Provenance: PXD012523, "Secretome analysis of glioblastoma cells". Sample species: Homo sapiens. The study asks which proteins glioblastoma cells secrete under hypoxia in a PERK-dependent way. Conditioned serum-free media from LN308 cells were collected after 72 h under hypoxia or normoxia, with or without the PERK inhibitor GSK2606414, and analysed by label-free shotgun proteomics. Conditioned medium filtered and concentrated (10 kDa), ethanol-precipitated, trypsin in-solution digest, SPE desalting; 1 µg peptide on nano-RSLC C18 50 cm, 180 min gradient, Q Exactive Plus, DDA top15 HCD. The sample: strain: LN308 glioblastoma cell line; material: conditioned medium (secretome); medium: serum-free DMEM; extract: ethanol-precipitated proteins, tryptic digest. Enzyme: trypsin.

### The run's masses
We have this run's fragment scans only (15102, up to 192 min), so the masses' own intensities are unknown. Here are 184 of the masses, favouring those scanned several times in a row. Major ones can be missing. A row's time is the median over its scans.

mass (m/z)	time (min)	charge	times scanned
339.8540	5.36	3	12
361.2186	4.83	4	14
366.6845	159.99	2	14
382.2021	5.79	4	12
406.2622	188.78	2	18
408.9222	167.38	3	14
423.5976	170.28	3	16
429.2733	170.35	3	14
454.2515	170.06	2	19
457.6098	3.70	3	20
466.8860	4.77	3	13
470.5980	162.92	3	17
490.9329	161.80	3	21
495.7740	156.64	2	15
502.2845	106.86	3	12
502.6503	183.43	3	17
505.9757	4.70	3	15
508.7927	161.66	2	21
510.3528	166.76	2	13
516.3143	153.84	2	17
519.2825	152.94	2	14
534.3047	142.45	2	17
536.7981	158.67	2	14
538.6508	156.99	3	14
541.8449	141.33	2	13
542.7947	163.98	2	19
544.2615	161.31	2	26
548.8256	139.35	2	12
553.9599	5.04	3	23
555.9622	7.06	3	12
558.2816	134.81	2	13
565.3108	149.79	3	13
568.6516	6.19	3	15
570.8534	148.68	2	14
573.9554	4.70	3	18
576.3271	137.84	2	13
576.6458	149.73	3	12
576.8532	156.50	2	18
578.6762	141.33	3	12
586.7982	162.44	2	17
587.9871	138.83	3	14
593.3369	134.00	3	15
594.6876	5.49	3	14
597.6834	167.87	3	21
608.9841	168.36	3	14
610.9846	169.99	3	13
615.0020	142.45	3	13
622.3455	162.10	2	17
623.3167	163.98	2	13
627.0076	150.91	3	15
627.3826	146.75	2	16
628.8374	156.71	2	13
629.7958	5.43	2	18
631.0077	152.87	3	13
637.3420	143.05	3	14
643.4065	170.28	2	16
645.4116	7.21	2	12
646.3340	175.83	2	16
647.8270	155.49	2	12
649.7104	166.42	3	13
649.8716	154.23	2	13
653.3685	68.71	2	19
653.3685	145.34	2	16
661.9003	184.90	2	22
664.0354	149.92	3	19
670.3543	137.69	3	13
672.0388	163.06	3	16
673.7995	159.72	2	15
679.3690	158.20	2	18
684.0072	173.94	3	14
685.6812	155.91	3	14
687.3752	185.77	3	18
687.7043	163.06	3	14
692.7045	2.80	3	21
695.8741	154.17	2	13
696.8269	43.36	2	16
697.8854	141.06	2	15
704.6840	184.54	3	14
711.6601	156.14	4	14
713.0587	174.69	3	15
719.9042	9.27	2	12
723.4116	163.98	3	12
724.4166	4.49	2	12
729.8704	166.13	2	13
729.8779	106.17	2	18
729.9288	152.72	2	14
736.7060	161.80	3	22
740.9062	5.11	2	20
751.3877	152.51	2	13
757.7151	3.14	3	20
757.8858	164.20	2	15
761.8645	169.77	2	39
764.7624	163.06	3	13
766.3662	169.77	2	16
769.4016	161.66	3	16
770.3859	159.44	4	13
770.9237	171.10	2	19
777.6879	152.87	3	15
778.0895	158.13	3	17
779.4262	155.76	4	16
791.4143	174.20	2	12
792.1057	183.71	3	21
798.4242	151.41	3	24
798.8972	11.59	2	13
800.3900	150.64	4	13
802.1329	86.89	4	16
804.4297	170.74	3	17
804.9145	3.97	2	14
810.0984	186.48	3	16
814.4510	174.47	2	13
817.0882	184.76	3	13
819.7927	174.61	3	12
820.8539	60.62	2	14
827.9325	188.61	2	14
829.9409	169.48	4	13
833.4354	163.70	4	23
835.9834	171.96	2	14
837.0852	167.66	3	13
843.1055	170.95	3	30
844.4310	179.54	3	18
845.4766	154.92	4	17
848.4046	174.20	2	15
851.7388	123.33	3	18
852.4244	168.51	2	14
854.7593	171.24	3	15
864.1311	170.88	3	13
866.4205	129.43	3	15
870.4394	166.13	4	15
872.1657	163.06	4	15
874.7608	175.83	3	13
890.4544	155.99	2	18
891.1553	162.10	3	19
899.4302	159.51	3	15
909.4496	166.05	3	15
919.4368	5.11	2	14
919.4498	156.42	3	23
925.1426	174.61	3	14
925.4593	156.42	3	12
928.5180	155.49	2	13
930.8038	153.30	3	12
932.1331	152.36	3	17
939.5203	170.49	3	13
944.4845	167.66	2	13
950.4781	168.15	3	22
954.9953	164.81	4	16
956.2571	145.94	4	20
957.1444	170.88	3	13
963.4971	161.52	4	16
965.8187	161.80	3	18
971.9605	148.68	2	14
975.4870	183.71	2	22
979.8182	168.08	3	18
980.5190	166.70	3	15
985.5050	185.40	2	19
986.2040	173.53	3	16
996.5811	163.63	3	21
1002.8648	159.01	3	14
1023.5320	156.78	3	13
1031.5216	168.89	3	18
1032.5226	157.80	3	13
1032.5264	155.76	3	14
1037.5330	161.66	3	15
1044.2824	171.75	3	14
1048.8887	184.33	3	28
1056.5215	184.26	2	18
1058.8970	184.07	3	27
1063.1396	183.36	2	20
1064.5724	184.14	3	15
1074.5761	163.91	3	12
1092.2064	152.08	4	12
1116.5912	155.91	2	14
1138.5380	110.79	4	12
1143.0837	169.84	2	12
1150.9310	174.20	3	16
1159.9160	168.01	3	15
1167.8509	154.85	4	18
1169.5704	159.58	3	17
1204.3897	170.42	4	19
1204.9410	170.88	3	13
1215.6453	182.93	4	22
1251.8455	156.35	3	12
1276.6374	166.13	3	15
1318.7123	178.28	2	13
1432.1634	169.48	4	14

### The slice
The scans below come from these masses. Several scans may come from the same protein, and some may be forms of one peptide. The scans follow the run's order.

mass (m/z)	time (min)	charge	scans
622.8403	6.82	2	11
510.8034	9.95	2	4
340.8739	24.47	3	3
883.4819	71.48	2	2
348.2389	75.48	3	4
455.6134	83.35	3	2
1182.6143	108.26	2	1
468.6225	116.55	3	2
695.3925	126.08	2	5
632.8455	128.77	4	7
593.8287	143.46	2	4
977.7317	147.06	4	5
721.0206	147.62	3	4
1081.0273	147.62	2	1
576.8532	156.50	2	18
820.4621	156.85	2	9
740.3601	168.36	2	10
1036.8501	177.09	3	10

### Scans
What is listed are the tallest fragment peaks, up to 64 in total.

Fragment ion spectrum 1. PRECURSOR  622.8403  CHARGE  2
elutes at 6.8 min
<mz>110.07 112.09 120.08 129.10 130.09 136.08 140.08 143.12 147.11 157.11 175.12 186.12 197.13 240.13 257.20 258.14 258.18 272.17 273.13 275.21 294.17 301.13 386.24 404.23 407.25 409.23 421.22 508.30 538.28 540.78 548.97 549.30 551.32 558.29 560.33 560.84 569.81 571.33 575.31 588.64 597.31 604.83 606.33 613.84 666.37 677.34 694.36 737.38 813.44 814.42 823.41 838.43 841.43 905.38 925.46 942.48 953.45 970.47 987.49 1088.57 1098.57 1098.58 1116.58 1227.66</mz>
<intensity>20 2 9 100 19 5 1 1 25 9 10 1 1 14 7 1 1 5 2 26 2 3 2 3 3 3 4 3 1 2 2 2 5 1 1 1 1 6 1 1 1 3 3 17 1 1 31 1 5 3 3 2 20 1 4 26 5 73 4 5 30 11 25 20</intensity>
Ion assignments:
* 147.11 = y1 +K
* 275.21 = y2 +K
* 551.32 = y4 +FE
* 737.38 = y6 +GE
* 838.43 = y7 +T
* 1088.57 = y9 +HL
* 294.17 = b2 +RH
* 407.25 = b3 +L
* 508.30 = b4 +T
* 694.36 = b6 +GE
* 841.43 = b7 +F
* 421.22 = b7(2+)
* 970.47 = b8 +E
* 1098.57 = b9 +K
* 129.10 = y1-H2O
* 130.09 = y1-NH3
* 257.20 = y2-H2O
* 258.18 = y2-NH3
* 386.24 = y3-H2O
* 677.34 = b6-NH3
* 823.41 = b7-H2O
* 953.45 = b8-NH3
* 540.78 = b9-H2O(2+)
* 666.37 = a6
* 942.48 = a8
* 613.84 = parent-H2O(2+)
* 240.13 = internal EK-H2O
* 258.14 = internal EK
* 110.07 = imm. H
* 112.09 = imm. R-NH3
* 120.08 = imm. F
Top hit: RHLTGEFEKK (prob. 0.99)
Protein: GTP-binding nuclear protein Ran (RAN, P62826)

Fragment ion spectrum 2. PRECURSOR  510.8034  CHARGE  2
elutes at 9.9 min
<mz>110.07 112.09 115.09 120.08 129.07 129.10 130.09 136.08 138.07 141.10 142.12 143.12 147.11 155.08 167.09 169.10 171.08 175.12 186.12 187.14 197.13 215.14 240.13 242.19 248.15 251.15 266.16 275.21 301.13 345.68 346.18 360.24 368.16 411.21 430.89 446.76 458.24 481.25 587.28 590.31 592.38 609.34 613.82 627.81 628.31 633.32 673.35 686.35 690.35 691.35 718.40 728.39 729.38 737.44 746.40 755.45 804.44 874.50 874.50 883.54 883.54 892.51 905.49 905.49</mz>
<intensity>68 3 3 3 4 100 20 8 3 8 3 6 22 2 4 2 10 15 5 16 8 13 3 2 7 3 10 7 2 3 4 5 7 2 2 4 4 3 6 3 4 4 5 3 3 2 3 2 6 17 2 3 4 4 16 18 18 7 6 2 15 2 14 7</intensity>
Ion assignments:
* 147.11 = y1 +K
* 275.21 = y2 +K
* 592.38 = y5 +FGL
* 755.45 = y6 +Y
* 883.54 = y7 +K
* 266.16 = b2 +HK
* 633.32 = b5 +YFG
* 746.40 = b6 +L
* 874.50 = b7 +K
* 129.10 = y1-H2O
* 130.09 = y1-NH3
* 248.15 = b2-H2O
* 411.21 = b3-H2O
* 728.39 = b6-H2O
* 729.38 = b6-NH3
* 718.40 = a6
* 368.16 = internal YFG
* 481.25 = internal YFGL
* 110.07 = imm. H
* 120.08 = imm. F
* 136.08 = imm. Y
Top hit: HKYFGLKK (prob. 0.99)
Protein: UDP-N-acetylhexosamine pyrophosphorylase (UAP1, Q16222)

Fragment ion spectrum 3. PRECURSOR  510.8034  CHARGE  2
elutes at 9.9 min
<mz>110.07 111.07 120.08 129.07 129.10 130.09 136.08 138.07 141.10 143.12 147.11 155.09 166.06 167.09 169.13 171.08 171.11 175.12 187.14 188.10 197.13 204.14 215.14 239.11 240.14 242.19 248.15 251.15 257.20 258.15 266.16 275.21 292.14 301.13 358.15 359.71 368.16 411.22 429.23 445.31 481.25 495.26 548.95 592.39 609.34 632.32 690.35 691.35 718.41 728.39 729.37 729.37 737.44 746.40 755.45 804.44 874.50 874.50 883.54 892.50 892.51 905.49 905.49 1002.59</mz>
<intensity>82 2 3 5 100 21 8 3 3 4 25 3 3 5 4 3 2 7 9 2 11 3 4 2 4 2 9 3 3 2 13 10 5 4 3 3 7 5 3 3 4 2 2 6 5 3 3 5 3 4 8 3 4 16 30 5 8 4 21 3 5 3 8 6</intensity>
The same precursor as scan 2 and at about the same time. Shared peaks include scan 2's b2, b6, b7, y1, y2, y5, y6 and y7.
Ion assignments:
* 147.11 = y1 +K
* 275.21 = y2 +K
* 445.31 = y4 +GL
* 592.39 = y5 +F
* 755.45 = y6 +Y
* 883.54 = y7 +K
* 266.16 = b2 +HK
* 429.23 = b3 +Y
* 746.40 = b6 +FGL
* 874.50 = b7 +K
* 129.10 = y1-H2O
* 130.09 = y1-NH3
* 257.20 = y2-H2O
* 248.15 = b2-H2O
* 411.22 = b3-H2O
* 728.39 = b6-H2O
* 729.37 = b6-NH3
* 718.41 = a6
* 143.12 = internal GL-CO
* 171.11 = internal GL
* 242.19 = internal LK
* 368.16 = internal YFG
* 481.25 = internal YFGL
* 110.07 = imm. H
* 120.08 = imm. F
* 136.08 = imm. Y
Top hit: HKYFGLKK (prob. 0.99)
Protein: UDP-N-acetylhexosamine pyrophosphorylase (UAP1, Q16222)

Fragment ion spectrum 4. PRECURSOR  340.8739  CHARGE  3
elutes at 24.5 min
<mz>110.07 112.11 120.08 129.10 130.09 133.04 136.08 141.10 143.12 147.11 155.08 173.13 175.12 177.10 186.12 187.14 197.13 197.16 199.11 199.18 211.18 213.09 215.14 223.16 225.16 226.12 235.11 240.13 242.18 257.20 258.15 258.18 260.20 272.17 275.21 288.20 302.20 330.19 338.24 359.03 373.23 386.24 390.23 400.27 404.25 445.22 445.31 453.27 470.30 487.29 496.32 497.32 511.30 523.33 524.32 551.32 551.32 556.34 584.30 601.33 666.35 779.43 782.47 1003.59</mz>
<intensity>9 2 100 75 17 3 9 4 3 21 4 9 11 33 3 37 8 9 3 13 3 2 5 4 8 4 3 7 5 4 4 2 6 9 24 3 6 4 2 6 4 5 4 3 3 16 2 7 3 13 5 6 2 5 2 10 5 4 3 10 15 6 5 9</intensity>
Ion assignments:
* 147.11 = y1 +K
* 275.21 = y2 +K
* 404.25 = y3 +E
* 551.32 = y4 +F
* 666.35 = y5 +D
* 779.43 = y6 +L
* 242.18 = b2 +KL
* 470.30 = b4 +LD
* 129.10 = y1-H2O
* 130.09 = y1-NH3
* 257.20 = y2-H2O
* 258.18 = y2-NH3
* 386.24 = y3-H2O
* 225.16 = b2-NH3
* 338.24 = b3-NH3
* 453.27 = b4-NH3
* 120.08 = imm. F
Top hit: KLLDFEKK (prob. 0.99)
Protein: Cadherin-6 (CDH6, P55285)

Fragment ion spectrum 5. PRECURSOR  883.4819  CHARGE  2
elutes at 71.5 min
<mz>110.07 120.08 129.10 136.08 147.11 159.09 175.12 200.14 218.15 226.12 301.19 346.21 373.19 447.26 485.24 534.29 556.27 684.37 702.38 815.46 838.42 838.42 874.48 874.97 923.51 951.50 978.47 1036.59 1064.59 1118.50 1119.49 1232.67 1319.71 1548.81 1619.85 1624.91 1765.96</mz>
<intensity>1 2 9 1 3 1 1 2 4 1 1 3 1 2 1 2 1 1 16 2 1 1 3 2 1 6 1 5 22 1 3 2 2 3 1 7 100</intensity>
Ion assignments:
* 147.11 = y1 +K
* 218.15 = y2 +A
* 346.21 = y4 +GA
* 447.26 = y5 +T
* 534.29 = y6 +S
* 702.38 = y8 +PA
* 815.46 = y9 +I
* 1624.91 = y17
* 838.42 = b8
* 951.50 = b9 +I
* 1064.59 = b10 +I
* 1232.67 = b12 +PA
* 1319.71 = b13 +S
* 1548.81 = b16 +TGA
* 1619.85 = b17 +A
* 129.10 = y1-H2O
* 200.14 = y2-H2O
* 684.37 = y8-H2O
* 1036.59 = a10
* 874.48 = parent-H2O(2+)
* 874.97 = parent-NH3(2+)
* 1765.96 = parent
* 485.24 = internal PASTGA
Top hit: (+26.02)-DGRGALQNIIPASTGAAK (prob. 0.80)
Protein: Glyceraldehyde-3-phosphate dehydrogenase (GAPDH, P04406), if the peptide is right

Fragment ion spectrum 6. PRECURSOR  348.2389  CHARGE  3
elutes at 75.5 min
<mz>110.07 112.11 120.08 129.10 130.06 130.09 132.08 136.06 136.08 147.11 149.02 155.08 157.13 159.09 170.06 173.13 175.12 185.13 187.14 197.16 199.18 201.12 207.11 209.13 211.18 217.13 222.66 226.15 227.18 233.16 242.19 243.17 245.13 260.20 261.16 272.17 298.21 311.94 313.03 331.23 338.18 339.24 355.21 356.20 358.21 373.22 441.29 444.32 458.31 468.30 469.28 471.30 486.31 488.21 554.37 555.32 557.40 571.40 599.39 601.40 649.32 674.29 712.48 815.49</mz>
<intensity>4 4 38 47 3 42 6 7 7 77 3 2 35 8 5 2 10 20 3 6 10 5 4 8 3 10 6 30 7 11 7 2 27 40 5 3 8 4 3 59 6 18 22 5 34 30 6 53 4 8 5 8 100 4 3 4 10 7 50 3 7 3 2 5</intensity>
Ion assignments:
* 147.11 = y1 +K
* 260.20 = y2 +I
* 331.23 = y3 +A
* 444.32 = y4 +L
* 222.66 = y4(2+)
* 557.40 = y5 +L
* 226.15 = b2 +KP
* 373.22 = b3 +F
* 486.31 = b4 +L
* 599.39 = b5 +L
* 712.48 = b6 +L
* 129.10 = y1-H2O
* 130.09 = y1-NH3
* 242.19 = y2-H2O
* 243.17 = y2-NH3
* 209.13 = b2-NH3
* 355.21 = b3-H2O
* 468.30 = b4-H2O
* 469.28 = b4-NH3
* 458.31 = a4
* 571.40 = a5
* 157.13 = internal LA-CO
* 185.13 = internal LA
* 199.18 = internal LL-CO
* 217.13 = internal PF-CO
* 227.18 = internal LL
* 233.16 = internal FL-CO
* 245.13 = internal PF
* 261.16 = internal FL
* 298.21 = internal LLA
* 358.21 = internal PFL
* 471.30 = internal PFLL
* 120.08 = imm. F
Top hit: KPFLLLAIK (prob. 0.99)
Protein: N-acetyllactosaminide beta-1,3-N-acetylglucosaminyltransferase 2 (B3GNT2, Q9NY97)

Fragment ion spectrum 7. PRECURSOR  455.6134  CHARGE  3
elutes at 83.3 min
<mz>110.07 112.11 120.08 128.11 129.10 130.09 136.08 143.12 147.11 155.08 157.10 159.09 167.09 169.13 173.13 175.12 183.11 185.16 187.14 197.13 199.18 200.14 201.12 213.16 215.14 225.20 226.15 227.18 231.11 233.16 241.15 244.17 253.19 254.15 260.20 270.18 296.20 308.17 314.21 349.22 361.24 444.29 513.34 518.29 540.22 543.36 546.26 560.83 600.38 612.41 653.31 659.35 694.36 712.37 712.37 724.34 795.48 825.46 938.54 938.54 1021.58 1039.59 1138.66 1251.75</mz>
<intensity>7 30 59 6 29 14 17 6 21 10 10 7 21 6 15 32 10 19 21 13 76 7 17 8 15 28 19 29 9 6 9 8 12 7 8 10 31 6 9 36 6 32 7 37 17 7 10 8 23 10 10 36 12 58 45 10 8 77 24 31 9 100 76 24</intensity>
Ion assignments:
* 175.12 = y1 +R
* 518.29 = y4 +TLE
* 712.37 = y5 +H(+57.02)
* 825.46 = y6 +L
* 938.54 = y7 +L
* 1039.59 = y8 +T
* 1138.66 = y9 +V
* 227.18 = b2 +IL
* 694.36 = y5-H2O
* 1021.58 = y8-H2O
* 560.83 = y9-H2O(2+)
* 199.18 = a2
* 173.13 = internal VT-CO
* 183.11 = internal VT-H2O
* 185.16 = internal LV-CO
* 187.14 = internal TL-CO
* 197.13 = internal TL-H2O
* 201.12 = internal VT
* 213.16 = internal LV
* 215.14 = internal TL
* 296.20 = internal LVT-H2O
* 308.17 = internal LH(+57.02)
* 314.21 = internal LVT
* 110.07 = imm. H
Top hit: ILVTLLH(+57.02)TLER (prob. 0.90)
Protein: Acetyl-CoA acetyltransferase, cytosolic (ACAT2, Q9BWD1)

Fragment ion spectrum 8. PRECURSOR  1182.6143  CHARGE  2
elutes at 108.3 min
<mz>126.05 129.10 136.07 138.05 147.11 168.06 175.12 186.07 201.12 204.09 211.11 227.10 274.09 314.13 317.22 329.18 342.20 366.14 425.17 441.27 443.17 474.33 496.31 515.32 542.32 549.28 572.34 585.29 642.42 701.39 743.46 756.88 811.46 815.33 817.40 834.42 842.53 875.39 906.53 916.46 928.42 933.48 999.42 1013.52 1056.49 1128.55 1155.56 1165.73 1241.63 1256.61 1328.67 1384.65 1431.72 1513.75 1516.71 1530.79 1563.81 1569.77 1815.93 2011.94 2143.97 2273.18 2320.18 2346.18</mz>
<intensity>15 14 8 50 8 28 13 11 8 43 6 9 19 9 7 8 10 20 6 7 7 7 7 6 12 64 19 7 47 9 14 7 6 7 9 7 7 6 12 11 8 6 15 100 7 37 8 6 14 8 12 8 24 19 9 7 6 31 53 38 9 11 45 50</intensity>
Ion assignments:
* 175.12 = y1 +R
* 549.28 = y4 +LTC(+57.02)
* 1431.72 = y13
* 1530.79 = y14 +V
* 329.18 = b3 +(+57.02)-LTG
* 834.42 = b7
* 933.48 = b8 +V
* 1815.93 = b17
* 1513.75 = y14-NH3
* 817.40 = b7-NH3
* 916.46 = b8-NH3
* 1013.52 = b9-NH3
Top hit: (+57.02)-LTGMAFRVPTANVSVVDLTC(+57.02)R (prob. 0.30)
Protein: Glyceraldehyde-3-phosphate dehydrogenase (GAPDH, P04406), if the peptide is right

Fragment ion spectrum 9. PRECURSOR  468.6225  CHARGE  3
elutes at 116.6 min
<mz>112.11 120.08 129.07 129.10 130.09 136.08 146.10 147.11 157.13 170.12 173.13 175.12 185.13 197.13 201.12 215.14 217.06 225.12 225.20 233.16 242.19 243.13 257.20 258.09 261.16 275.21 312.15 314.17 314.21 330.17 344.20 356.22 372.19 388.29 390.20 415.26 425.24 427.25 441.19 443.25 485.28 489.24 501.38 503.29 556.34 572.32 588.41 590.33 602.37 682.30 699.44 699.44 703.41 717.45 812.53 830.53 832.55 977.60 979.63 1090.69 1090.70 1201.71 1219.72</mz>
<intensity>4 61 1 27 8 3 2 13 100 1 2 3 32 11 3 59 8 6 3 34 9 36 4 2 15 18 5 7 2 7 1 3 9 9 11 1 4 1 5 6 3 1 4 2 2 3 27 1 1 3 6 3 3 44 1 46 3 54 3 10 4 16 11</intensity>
Ion assignments:
* 147.11 = y1 +K
* 275.21 = y2 +K
* 388.29 = y3 +L
* 501.38 = y4 +L
* 588.41 = y5 +S
* 717.45 = y6 +E
* 830.53 = y7 +L
* 977.60 = y8 +F
* 1090.69 = y9 +L
* 1219.72 = y10 +E
* 185.13 = b2 +AL
* 314.17 = b3 +E
* 427.25 = b4 +L
* 129.10 = y1-H2O
* 130.09 = y1-NH3
* 257.20 = y2-H2O
* 699.44 = y6-H2O
* 812.53 = y7-H2O
* 1201.71 = y10-H2O
* 157.13 = a2
* 173.13 = internal SL-CO
* 201.12 = internal SL
* 215.14 = internal LE-CO
* 225.12 = internal LE-H2O
* 233.16 = internal LF-CO
* 242.19 = internal LK
* 243.13 = internal LE
* 261.16 = internal LF
* 312.15 = internal LES-H2O
* 314.21 = internal SLL
* 330.17 = internal LES
* 372.19 = internal ELF-H2O
* 390.20 = internal ELF
* 443.25 = internal LESL
* 503.29 = internal LELF
* 120.08 = imm. F
Top hit: ALELFLESLLKK (prob. 0.99)
Protein: Dr1-associated corepressor (DRAP1, Q14919)

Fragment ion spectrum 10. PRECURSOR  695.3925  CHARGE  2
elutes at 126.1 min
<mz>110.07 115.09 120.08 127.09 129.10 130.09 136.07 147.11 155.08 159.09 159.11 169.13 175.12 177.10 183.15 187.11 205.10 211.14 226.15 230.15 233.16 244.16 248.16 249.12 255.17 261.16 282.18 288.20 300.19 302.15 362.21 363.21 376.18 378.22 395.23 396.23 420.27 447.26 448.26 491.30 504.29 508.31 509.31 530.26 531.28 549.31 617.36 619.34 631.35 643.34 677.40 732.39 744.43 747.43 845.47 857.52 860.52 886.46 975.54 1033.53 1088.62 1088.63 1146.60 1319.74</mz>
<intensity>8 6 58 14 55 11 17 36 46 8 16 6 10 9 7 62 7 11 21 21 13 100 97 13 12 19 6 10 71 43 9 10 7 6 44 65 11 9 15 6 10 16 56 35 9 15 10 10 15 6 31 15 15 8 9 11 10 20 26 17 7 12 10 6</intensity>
Ion assignments:
* 147.11 = y1 +K
* 244.16 = y2 +P
* 619.34 = y5 +DFL
* 747.43 = y6 +K
* 860.52 = y7 +L
* 975.54 = y8 +D
* 1088.63 = y9 +L
* 155.08 = b2 +(+26.02)-AG
* 302.15 = b3 +F
* 530.26 = b5 +LD
* 643.34 = b6 +L
* 886.46 = b8 +KD
* 1033.53 = b9 +F
* 1146.60 = b10 +L
* 129.10 = y1-H2O
* 130.09 = y1-NH3
* 226.15 = y2-H2O
* 127.09 = a2
* 376.18 = internal FLD
* 120.08 = imm. F
Top hit: (+26.02)-AGFLDLKDFLPK (prob. 0.85)
Protein: Talin-1 (TLN1, Q9Y490)

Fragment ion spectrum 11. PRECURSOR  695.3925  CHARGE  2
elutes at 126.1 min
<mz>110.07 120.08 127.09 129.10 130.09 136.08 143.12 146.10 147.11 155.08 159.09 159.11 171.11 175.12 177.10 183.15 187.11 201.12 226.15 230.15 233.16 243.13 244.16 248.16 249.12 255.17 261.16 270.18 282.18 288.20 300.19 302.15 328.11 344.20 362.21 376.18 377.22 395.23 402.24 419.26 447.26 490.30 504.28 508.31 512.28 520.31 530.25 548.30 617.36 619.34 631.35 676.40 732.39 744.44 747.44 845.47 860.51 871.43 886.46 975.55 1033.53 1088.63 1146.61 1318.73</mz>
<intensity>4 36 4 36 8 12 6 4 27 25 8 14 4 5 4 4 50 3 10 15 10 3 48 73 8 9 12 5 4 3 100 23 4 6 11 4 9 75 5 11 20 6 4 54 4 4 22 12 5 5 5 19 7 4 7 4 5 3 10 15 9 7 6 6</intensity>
Ion assignments:
* 147.11 = y1 +K
* 244.16 = y2 +P
* 619.34 = y5 +DFL
* 747.44 = y6 +K
* 860.51 = y7 +L
* 975.55 = y8 +D
* 1088.63 = y9 +L
* 155.08 = b2 +(+26.02)-AG
* 302.15 = b3 +F
* 530.25 = b5 +LD
* 886.46 = b8 +LKD
* 1033.53 = b9 +F
* 1146.61 = b10 +L
* 129.10 = y1-H2O
* 130.09 = y1-NH3
* 226.15 = y2-H2O
* 377.22 = b7-H2O(2+)
* 127.09 = a2
* 376.18 = internal FLD
* 504.28 = internal LKDF
* 120.08 = imm. F
Top hit: (+26.02)-AGFLDLKDFLPK (prob. 0.40)
Protein: Talin-1 (TLN1, Q9Y490), if the peptide is right

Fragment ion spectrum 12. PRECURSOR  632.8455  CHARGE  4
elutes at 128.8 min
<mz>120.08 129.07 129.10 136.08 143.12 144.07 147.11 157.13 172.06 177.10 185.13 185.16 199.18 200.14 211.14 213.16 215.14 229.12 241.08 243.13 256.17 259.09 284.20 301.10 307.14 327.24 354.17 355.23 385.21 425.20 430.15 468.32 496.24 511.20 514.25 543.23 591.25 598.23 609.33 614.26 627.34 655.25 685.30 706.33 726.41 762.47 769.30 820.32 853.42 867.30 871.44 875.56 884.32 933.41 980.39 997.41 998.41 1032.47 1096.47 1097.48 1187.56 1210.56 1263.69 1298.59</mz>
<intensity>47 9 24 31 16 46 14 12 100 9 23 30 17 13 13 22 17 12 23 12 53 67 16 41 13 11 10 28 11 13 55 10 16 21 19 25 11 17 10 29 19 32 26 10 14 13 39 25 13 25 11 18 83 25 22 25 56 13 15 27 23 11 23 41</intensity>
Ion assignments:
* 147.11 = y1 +K
* 762.47 = y6
* 875.56 = y7 +L
* 1298.59 = b11
* 514.25 = b13(3+) +LE
* 129.10 = y1-H2O
* 120.08 = imm. F
* 136.08 = imm. Y
Top hit: KPLH(+57.02)YAADC(+57.02)GQLEILEFLLLK (prob. 0.25); or EIEAAIERKIQLGIDPYNAGSLK (prob. 0.20); or (+57.02)-KPLHYAADC(+57.02)GQLEILEFLLLK (prob. 0.10)
Protein: Myotrophin (MTPN, P58546), if the peptide is right

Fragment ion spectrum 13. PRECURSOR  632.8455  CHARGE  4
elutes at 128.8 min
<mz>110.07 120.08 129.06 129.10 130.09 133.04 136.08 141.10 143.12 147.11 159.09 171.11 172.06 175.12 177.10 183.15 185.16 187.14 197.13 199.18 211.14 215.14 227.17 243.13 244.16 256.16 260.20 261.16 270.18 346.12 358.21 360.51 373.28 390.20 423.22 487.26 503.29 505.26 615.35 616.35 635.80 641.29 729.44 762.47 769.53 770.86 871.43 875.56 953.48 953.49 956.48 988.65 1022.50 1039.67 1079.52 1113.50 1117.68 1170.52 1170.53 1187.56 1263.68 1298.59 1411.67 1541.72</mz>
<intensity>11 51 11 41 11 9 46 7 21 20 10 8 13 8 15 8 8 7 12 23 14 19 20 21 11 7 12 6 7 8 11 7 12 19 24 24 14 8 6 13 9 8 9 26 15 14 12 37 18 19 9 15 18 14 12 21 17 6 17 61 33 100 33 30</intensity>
Ion assignments:
* 147.11 = y1 +K
* 260.20 = y2 +L
* 373.28 = y3 +L
* 187.14 = y3(2+)
* 762.47 = y6 +EFL
* 875.56 = y7 +L
* 988.65 = y8 +I
* 1117.68 = y9 +E
* 953.48 = b8
* 1113.50 = b9 +C(+57.02)
* 1170.53 = b10 +G
* 1298.59 = b11 +Q
* 1411.67 = b12 +L
* 770.86 = b13(2+) +E
* 129.10 = y1-H2O
* 130.09 = y1-NH3
* 641.29 = b11-NH3(2+)
* 183.15 = internal PL-CO
* 199.18 = internal IL-CO
* 211.14 = internal PL
* 215.14 = internal LE-CO
* 227.17 = internal IL
* 243.13 = internal LE
* 261.16 = internal FL
* 346.12 = internal C(+57.02)GQ
* 390.20 = internal LEF
* 503.29 = internal ILEF
* 110.07 = imm. H
* 120.08 = imm. F
* 133.04 = imm. C(cam)
* 136.08 = imm. Y
Top hit: KPLH(+57.02)YAADC(+57.02)GQLEILEFLLLK (prob. 0.55); or (+57.02)-KPLHYAADC(+57.02)GQLEILEFLLLK (prob. 0.05)
Protein: Myotrophin (MTPN, P58546), if the peptide is right

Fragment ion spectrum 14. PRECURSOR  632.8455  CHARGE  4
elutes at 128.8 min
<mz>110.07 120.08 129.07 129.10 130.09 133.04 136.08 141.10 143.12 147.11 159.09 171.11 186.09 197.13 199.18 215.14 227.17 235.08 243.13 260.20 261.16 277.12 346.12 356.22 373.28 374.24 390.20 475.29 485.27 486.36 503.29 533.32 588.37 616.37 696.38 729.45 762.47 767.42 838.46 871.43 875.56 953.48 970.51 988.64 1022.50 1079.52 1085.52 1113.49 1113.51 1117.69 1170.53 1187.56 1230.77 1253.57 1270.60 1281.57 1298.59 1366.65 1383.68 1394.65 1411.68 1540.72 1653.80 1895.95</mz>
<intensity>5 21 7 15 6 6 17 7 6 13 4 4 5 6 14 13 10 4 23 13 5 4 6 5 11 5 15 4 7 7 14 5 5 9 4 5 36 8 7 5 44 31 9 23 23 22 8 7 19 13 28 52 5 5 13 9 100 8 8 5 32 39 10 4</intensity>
Ion assignments:
* 147.11 = y1 +K
* 260.20 = y2 +L
* 373.28 = y3 +L
* 486.36 = y4 +L
* 762.47 = y6 +EF
* 875.56 = y7 +L
* 988.64 = y8 +I
* 1117.69 = y9 +E
* 1230.77 = y10 +L
* 533.32 = b4
* 696.38 = b5 +Y
* 767.42 = b6 +A
* 838.46 = b7 +A
* 953.48 = b8 +D
* 1113.51 = b9 +C(+57.02)
* 1170.53 = b10 +G
* 1298.59 = b11 +Q
* 1411.68 = b12 +L
* 1540.72 = b13 +E
* 1653.80 = b14 +I
* 129.10 = y1-H2O
* 130.09 = y1-NH3
* 1281.57 = b11-NH3
* 1394.65 = b12-NH3
* 1085.52 = a9
* 1270.60 = a11
* 1383.68 = a12
* 186.09 = internal GQ
* 199.18 = internal IL-CO
* 215.14 = internal LE-CO
* 227.17 = internal IL
* 243.13 = internal LE
* 261.16 = internal FL
* 277.12 = internal EF
* 346.12 = internal C(+57.02)GQ
* 356.22 = internal LEI
* 374.24 = internal FLL
* 390.20 = internal LEF
* 503.29 = internal ILEF
* 110.07 = imm. H
* 120.08 = imm. F
* 133.04 = imm. C(cam)
* 136.08 = imm. Y
Top hit: KPLH(+57.02)YAADC(+57.02)GQLEILEFLLLK (prob. 0.55); or (+57.02)-KPLHYAADC(+57.02)GQLEILEFLLLK (prob. 0.10)
Protein: Myotrophin (MTPN, P58546), if the peptide is right

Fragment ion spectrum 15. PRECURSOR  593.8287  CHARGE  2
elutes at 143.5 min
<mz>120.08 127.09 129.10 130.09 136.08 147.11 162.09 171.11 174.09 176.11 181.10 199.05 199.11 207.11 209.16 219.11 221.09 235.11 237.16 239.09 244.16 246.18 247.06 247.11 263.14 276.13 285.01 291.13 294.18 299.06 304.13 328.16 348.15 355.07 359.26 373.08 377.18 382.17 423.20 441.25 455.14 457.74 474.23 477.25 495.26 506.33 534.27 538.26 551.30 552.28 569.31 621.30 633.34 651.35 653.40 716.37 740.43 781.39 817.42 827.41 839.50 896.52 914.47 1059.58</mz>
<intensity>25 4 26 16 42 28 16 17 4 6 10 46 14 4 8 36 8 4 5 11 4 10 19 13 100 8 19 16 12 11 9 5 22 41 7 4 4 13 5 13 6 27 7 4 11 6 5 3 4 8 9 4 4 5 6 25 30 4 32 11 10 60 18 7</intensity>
Ion assignments:
* 147.11 = y1 +K
* 246.18 = y2 +V
* 359.26 = y3 +L
* 506.33 = y4 +F
* 653.40 = y5 +F
* 740.43 = y6 +S
* 839.50 = y7 +V
* 896.52 = y8 +G
* 1059.58 = y9 +Y
* 291.13 = b2 +(+26.02)-TY
* 348.15 = b3 +G
* 129.10 = y1-H2O
* 130.09 = y1-NH3
* 263.14 = a2
* 382.17 = internal SFF
* 495.26 = internal SFFL
* 120.08 = imm. F
* 136.08 = imm. Y
Top hit: (+26.02)-TYGVSFFLVK (prob. 0.80)
Protein: Talin-1 (TLN1, Q9Y490) (or a close relative), if the peptide is right

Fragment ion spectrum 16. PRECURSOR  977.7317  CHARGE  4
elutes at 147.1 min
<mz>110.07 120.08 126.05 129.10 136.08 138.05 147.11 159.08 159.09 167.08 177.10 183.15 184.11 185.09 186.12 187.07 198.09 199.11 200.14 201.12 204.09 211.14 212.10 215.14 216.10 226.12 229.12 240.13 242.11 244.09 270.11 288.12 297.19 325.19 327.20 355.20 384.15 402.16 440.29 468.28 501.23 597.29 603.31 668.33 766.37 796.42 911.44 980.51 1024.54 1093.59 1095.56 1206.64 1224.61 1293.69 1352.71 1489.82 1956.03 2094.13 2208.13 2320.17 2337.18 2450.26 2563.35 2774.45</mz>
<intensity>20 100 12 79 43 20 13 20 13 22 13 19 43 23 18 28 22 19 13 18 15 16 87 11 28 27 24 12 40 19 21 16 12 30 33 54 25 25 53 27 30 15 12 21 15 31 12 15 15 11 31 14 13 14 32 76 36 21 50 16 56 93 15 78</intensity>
Ion assignments:
* 147.11 = y1 +K
* 597.29 = y5
* 668.33 = y6 +A
* 796.42 = y7 +K
* 911.44 = y8 +D
* 1024.54 = y9 +I
* 1095.56 = y10 +A
* 1224.61 = y11 +E
* 1352.71 = y12 +K
* 2208.13 = y20
* 2337.18 = y21 +E
* 2450.26 = y22 +L
* 2563.35 = y23 +I
* 2774.45 = y25 +PN
* 187.07 = b2 +DA
* 288.12 = b3 +T
* 402.16 = b4 +N
* 501.23 = b5 +V
* 129.10 = y1-H2O
* 2320.17 = y21-NH3
* 270.11 = b3-H2O
* 384.15 = b4-H2O
* 159.08 = a2
* 184.11 = internal PN-CO
* 198.09 = internal TN-H2O
* 200.14 = internal KA
* 201.12 = internal ID-CO
* 212.10 = internal PN
* 216.10 = internal TN
* 229.12 = internal ID
* 244.09 = internal EN
* 325.19 = internal PNI
* 120.08 = imm. F
* 136.08 = imm. Y
Top hit: DATNVGDEGGFAPNILENSEALELVKEAIDKAGYTEK (prob. 0.99)
Protein: Gamma-enolase (ENO2, P09104)

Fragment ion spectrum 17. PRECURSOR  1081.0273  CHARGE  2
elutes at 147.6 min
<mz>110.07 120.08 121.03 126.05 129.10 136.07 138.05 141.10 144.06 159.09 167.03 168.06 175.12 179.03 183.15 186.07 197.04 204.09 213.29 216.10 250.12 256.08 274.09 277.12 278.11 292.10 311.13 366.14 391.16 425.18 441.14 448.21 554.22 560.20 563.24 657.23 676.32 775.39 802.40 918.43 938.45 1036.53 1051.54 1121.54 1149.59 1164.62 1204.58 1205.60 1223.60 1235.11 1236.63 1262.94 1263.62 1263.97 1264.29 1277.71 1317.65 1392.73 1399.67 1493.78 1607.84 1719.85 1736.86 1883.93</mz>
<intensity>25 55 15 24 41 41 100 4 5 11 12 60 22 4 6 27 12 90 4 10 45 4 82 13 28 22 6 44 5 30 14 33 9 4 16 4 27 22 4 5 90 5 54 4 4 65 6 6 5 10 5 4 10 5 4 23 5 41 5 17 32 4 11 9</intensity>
Ion assignments:
* 175.12 = y1 +R
* 448.21 = y4 +SAD
* 563.24 = y5 +D
* 676.32 = y6 +I
* 775.39 = y7 +V
* 938.45 = y8 +Y
* 1051.54 = y9 +I
* 1164.62 = y10 +L
* 1277.71 = y11 +I
* 1392.73 = y12 +D
* 1493.78 = y13 +T
* 1607.84 = y14 +N
* 1736.86 = y15 +E
* 1883.93 = y16 +F
* 278.11 = b2 +NY
* 425.18 = b3 +F
* 554.22 = b4 +E
* 1223.60 = b10
* 1719.85 = y15-NH3
* 250.12 = a2
* 216.10 = internal NT
* 277.12 = internal FE
* 391.16 = internal FEN
* 120.08 = imm. F
* 136.07 = imm. Y
Top hit: NYFENTDILIYVIDSADR (prob. 0.99)
Protein: ADP-ribosylation factor-like protein 3 (ARL3, P36405)

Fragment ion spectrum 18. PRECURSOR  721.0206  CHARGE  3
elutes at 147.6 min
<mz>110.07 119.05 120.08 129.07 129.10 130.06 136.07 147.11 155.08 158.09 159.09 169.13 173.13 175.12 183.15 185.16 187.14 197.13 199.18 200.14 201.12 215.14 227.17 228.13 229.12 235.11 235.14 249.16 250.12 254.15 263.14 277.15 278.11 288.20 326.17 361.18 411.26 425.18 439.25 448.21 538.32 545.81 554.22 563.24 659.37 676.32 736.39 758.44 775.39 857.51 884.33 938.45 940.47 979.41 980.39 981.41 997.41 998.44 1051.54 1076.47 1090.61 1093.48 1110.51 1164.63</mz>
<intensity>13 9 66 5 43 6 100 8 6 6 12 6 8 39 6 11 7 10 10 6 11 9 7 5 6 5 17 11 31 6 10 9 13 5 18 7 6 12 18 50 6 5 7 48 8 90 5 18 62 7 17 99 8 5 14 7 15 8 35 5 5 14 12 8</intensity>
Same neutral mass as scan 17, in a different charge state and at about the same time. Recurring here: scan 17's y1, y4, y5, y6, y7, y8, y9 and y10.
Ion assignments:
* 175.12 = y1 +R
* 361.18 = y3 +AD
* 448.21 = y4 +S
* 563.24 = y5 +D
* 676.32 = y6 +I
* 775.39 = y7 +V
* 938.45 = y8 +Y
* 1051.54 = y9 +I
* 1164.63 = y10 +L
* 278.11 = b2 +NY
* 425.18 = b3 +F
* 554.22 = b4 +E
* 884.33 = b7 +NTD
* 997.41 = b8 +I
* 1110.51 = b9 +L
* 158.09 = y1-NH3
* 979.41 = b8-H2O
* 980.39 = b8-NH3
* 1093.48 = b9-NH3
* 250.12 = a2
* 199.18 = internal IL-CO
* 201.12 = internal DI-CO
* 227.17 = internal IL
* 229.12 = internal DI
* 235.14 = internal YV-CO
* 249.16 = internal IY-CO
* 263.14 = internal YV
* 277.15 = internal IY
* 120.08 = imm. F
* 136.07 = imm. Y
Top hit: NYFENTDILIYVIDSADR (prob. 0.99)
Protein: ADP-ribosylation factor-like protein 3 (ARL3, P36405)

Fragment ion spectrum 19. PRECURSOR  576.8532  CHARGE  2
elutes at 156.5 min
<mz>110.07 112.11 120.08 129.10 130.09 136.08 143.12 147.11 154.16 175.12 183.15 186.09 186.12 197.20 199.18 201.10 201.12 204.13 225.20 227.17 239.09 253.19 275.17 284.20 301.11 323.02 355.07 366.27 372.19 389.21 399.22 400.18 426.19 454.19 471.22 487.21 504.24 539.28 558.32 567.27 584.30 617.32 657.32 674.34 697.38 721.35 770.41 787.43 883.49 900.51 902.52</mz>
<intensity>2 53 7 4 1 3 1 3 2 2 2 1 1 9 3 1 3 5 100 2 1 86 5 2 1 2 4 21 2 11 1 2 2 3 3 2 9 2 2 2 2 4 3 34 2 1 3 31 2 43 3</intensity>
Ion assignments:
* 147.11 = y1 +K
* 204.13 = y2 +G
* 275.17 = y3 +A
* 389.21 = y4 +N
* 504.24 = y5 +D
* 617.32 = y6 +L
* 674.34 = y7 +G
* 787.43 = y8 +L
* 900.51 = y9 +L
* 253.19 = b2 +(+26.02)-IL
* 366.27 = b3 +L
* 129.10 = y1-H2O
* 130.09 = y1-NH3
* 186.12 = y2-H2O
* 372.19 = y4-NH3
* 487.21 = y5-NH3
* 657.32 = y7-NH3
* 770.41 = y8-NH3
* 883.49 = y9-NH3
* 112.11 = a1
* 225.20 = a2
* 186.09 = internal NA
* 199.18 = internal LL-CO
* 227.17 = internal LL
* 284.20 = internal LLG
* 301.11 = internal DNA
* 399.22 = internal LGLD
* 400.18 = internal GLDN
Top hit: (+26.02)-ILLLGLDNAGK (prob. 0.45); or (+26.02)-ILILGLDNAGK (prob. 0.45)
Protein: ADP-ribosylation factor-like protein 3 (ARL3, P36405) (or a close relative)

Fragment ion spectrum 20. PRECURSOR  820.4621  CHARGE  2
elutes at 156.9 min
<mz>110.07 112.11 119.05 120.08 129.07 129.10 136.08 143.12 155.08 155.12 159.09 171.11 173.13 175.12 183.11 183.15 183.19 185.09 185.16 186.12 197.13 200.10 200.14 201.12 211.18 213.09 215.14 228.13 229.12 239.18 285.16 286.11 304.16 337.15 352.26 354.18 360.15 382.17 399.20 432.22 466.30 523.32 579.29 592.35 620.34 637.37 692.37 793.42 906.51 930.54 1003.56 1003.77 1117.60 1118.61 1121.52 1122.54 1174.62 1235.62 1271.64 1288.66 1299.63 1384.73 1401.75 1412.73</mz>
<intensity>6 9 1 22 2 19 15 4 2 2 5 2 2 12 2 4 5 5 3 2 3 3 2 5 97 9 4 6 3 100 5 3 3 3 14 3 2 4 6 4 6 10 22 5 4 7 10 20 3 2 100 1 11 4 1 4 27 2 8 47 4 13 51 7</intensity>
Ion assignments:
* 175.12 = y1 +R
* 304.16 = y2 +E
* 432.22 = y3 +Q
* 579.29 = y4 +F
* 692.37 = y5 +I
* 793.42 = y6 +T
* 906.51 = y7 +I
* 1003.56 = y8 +P
* 1117.60 = y9 +N
* 1174.62 = y10 +G
* 1288.66 = y11 +N
* 1401.75 = y12 +I
* 239.18 = b2 +(+26.02)-LV
* 352.26 = b3 +I
* 466.30 = b4 +N
* 523.32 = b5 +G
* 637.37 = b6 +N
* 1271.64 = y11-NH3
* 1384.73 = y12-NH3
* 620.34 = b6-NH3
* 930.54 = b9-H2O
* 112.11 = a1
* 211.18 = a2
* 197.13 = internal IT-H2O
* 200.14 = internal IN-CO
* 215.14 = internal IT
* 228.13 = internal IN
* 285.16 = internal ING
* 286.11 = internal NGN
* 399.20 = internal INGN
* 120.08 = imm. F
Top hit: (+26.02)-LVINGNPITIFQER (prob. 0.80)
Protein: Glyceraldehyde-3-phosphate dehydrogenase (GAPDH, P04406), if the peptide is right

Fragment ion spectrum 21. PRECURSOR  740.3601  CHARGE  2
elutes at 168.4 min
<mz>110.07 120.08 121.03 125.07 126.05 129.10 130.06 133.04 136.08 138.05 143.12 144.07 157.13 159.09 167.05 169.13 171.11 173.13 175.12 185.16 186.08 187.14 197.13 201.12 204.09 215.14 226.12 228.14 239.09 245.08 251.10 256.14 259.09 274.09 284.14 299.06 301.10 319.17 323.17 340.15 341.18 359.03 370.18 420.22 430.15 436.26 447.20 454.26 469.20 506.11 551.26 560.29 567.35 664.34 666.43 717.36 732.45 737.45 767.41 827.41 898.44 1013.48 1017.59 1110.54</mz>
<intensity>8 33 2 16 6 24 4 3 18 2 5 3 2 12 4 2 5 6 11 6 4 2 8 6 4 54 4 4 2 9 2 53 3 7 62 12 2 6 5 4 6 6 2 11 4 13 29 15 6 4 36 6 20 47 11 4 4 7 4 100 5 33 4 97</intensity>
Ion assignments:
* 175.12 = y1 +R
* 319.17 = y3 +SG
* 420.22 = y4 +T
* 551.26 = y5 +M
* 664.34 = y6 +I
* 827.41 = y7 +Y
* 1013.48 = y8 +W
* 1110.54 = y9 +P
* 370.18 = b3 +C(+39.99)II
* 256.14 = internal PW-CO
* 284.14 = internal PW
* 447.20 = internal PWY
* 560.29 = internal IPWY
* 136.08 = imm. Y
* 159.09 = imm. W
Top hit: C(+39.99)IIPWYIMTSGR (prob. 0.70)
Protein: UDP-N-acetylhexosamine pyrophosphorylase (UAP1, Q16222), if the peptide is right

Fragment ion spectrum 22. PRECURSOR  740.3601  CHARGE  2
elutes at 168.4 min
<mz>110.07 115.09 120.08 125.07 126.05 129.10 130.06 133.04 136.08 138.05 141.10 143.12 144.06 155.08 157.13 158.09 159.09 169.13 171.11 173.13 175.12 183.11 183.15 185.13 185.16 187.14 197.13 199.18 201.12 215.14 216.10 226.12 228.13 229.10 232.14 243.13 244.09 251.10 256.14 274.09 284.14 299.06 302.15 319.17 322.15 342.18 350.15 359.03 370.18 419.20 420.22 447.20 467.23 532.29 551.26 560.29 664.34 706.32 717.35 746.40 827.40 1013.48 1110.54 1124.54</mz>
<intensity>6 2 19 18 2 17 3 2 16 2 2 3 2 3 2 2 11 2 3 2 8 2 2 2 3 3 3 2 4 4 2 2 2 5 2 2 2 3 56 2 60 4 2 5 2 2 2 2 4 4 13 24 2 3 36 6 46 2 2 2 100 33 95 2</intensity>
Ion assignments:
* 175.12 = y1 +R
* 232.14 = y2 +G
* 319.17 = y3 +S
* 420.22 = y4 +T
* 551.26 = y5 +M
* 664.34 = y6 +I
* 827.40 = y7 +Y
* 1013.48 = y8 +W
* 1110.54 = y9 +P
* 370.18 = b3 +C(+39.99)II
* 467.23 = b4 +P
* 158.09 = y1-NH3
* 302.15 = y3-NH3
* 229.10 = a2
* 342.18 = a3
* 256.14 = internal PW-CO
* 284.14 = internal PW
* 322.15 = internal WY-CO
* 350.15 = internal WY
* 447.20 = internal PWY
* 560.29 = internal IPWY
* 136.08 = imm. Y
* 159.09 = imm. W
Top hit: C(+39.99)IIPWYIMTSGR (prob. 0.70)
Protein: UDP-N-acetylhexosamine pyrophosphorylase (UAP1, Q16222), if the peptide is right

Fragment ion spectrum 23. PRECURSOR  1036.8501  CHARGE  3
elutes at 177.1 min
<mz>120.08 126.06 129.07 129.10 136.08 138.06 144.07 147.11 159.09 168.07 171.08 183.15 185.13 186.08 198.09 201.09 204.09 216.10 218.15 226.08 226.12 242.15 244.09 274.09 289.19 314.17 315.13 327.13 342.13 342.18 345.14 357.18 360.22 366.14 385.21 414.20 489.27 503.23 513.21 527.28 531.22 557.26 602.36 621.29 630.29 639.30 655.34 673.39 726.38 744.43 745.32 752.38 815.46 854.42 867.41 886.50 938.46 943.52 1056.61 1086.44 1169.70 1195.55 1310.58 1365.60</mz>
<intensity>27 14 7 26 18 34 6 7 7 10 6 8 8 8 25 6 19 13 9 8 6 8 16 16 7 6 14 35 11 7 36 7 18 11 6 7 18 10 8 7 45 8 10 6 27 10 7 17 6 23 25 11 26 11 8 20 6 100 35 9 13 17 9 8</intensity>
Ion assignments:
* 147.11 = y1 +K
* 218.15 = y2 +A
* 289.19 = y3 +A
* 360.22 = y4 +A
* 489.27 = y5 +E
* 673.39 = y7 +AI
* 744.43 = y8 +A
* 815.46 = y9 +A
* 886.50 = y10 +A
* 943.52 = y11 +G
* 1056.61 = y12 +L
* 1169.70 = y13 +L
* 216.10 = b2 +(+57.02)-GT
* 345.14 = b3 +E
* 531.22 = b4 +W
* 630.29 = b5 +V
* 745.32 = b6 +D
* 1086.44 = b9 +PED
* 129.10 = y1-H2O
* 198.09 = b2-H2O
* 327.13 = b3-H2O
* 513.21 = b4-H2O
* 1365.60 = b12-H2O
* 503.23 = a4
* 129.07 = internal GA
* 185.13 = internal IA
* 201.09 = internal AE
* 226.08 = internal EN-H2O
* 242.15 = internal LGA
* 244.09 = internal EN
* 314.17 = internal IAE
* 315.13 = internal AEN
* 342.13 = internal DPE
* 357.18 = internal NEL
* 385.21 = internal AAIE
* 639.30 = internal PEDPTV
* 159.09 = imm. W
Top hit: (+57.02)-GTEWVDPEDPTVIAENELLGAAAAIEAAAK (prob. 0.75)
Protein: Talin-1 (TLN1, Q9Y490), if the peptide is right

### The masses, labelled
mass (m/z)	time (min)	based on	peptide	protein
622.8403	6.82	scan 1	RHLTGEFEKK	RAN
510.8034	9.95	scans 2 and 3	HKYFGLKK	UAP1
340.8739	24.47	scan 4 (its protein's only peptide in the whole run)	KLLDFEKK	CDH6 (rests on one peptide)
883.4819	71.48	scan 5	(+26.02)-DGRGALQNIIPASTGAAK (uncertain)	GAPDH, if the peptide is right
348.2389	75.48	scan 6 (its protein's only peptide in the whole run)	KPFLLLAIK	B3GNT2 (rests on one peptide)
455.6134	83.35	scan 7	ILVTLLH(+57.02)TLER	ACAT2
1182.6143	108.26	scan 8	(+57.02)-LTGMAFRVPTANVSVVDLTC(+57.02)R (only a guess)	GAPDH, if the peptide is right
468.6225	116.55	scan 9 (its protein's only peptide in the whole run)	ALELFLESLLKK	DRAP1 (rests on one peptide)
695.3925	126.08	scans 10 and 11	(+26.02)-AGFLDLKDFLPK	TLN1
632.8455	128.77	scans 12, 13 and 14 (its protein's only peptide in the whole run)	KPLH(+57.02)YAADC(+57.02)GQLEILEFLLLK (uncertain)	MTPN, if the peptide is right (rests on one peptide)
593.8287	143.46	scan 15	(+26.02)-TYGVSFFLVK (uncertain)	TLN1 (or a close relative), if the peptide is right
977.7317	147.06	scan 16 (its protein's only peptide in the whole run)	DATNVGDEGGFAPNILENSEALELVKEAIDKAGYTEK	ENO2 (rests on one peptide)
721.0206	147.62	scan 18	NYFENTDILIYVIDSADR	ARL3
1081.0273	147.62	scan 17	NYFENTDILIYVIDSADR	ARL3
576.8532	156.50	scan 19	(+26.02)-ILLLGLDNAGK (I or L uncertain)	ARL3 (or a close relative)
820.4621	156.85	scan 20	(+26.02)-LVINGNPITIFQER (uncertain)	GAPDH, if the peptide is right
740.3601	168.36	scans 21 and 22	C(+39.99)IIPWYIMTSGR (uncertain)	UAP1, if the peptide is right
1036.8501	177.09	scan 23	(+57.02)-GTEWVDPEDPTVIAENELLGAAAAIEAAAK (uncertain)	TLN1, if the peptide is right

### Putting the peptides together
- Scans 17, 18 and 19: 2 peptides of ADP-ribosylation factor-like protein 3 (ARL3, P36405). These scans cover residues 20-30 and 80-97 of its 182 residues. 1 of the peptides could also come from a close relative.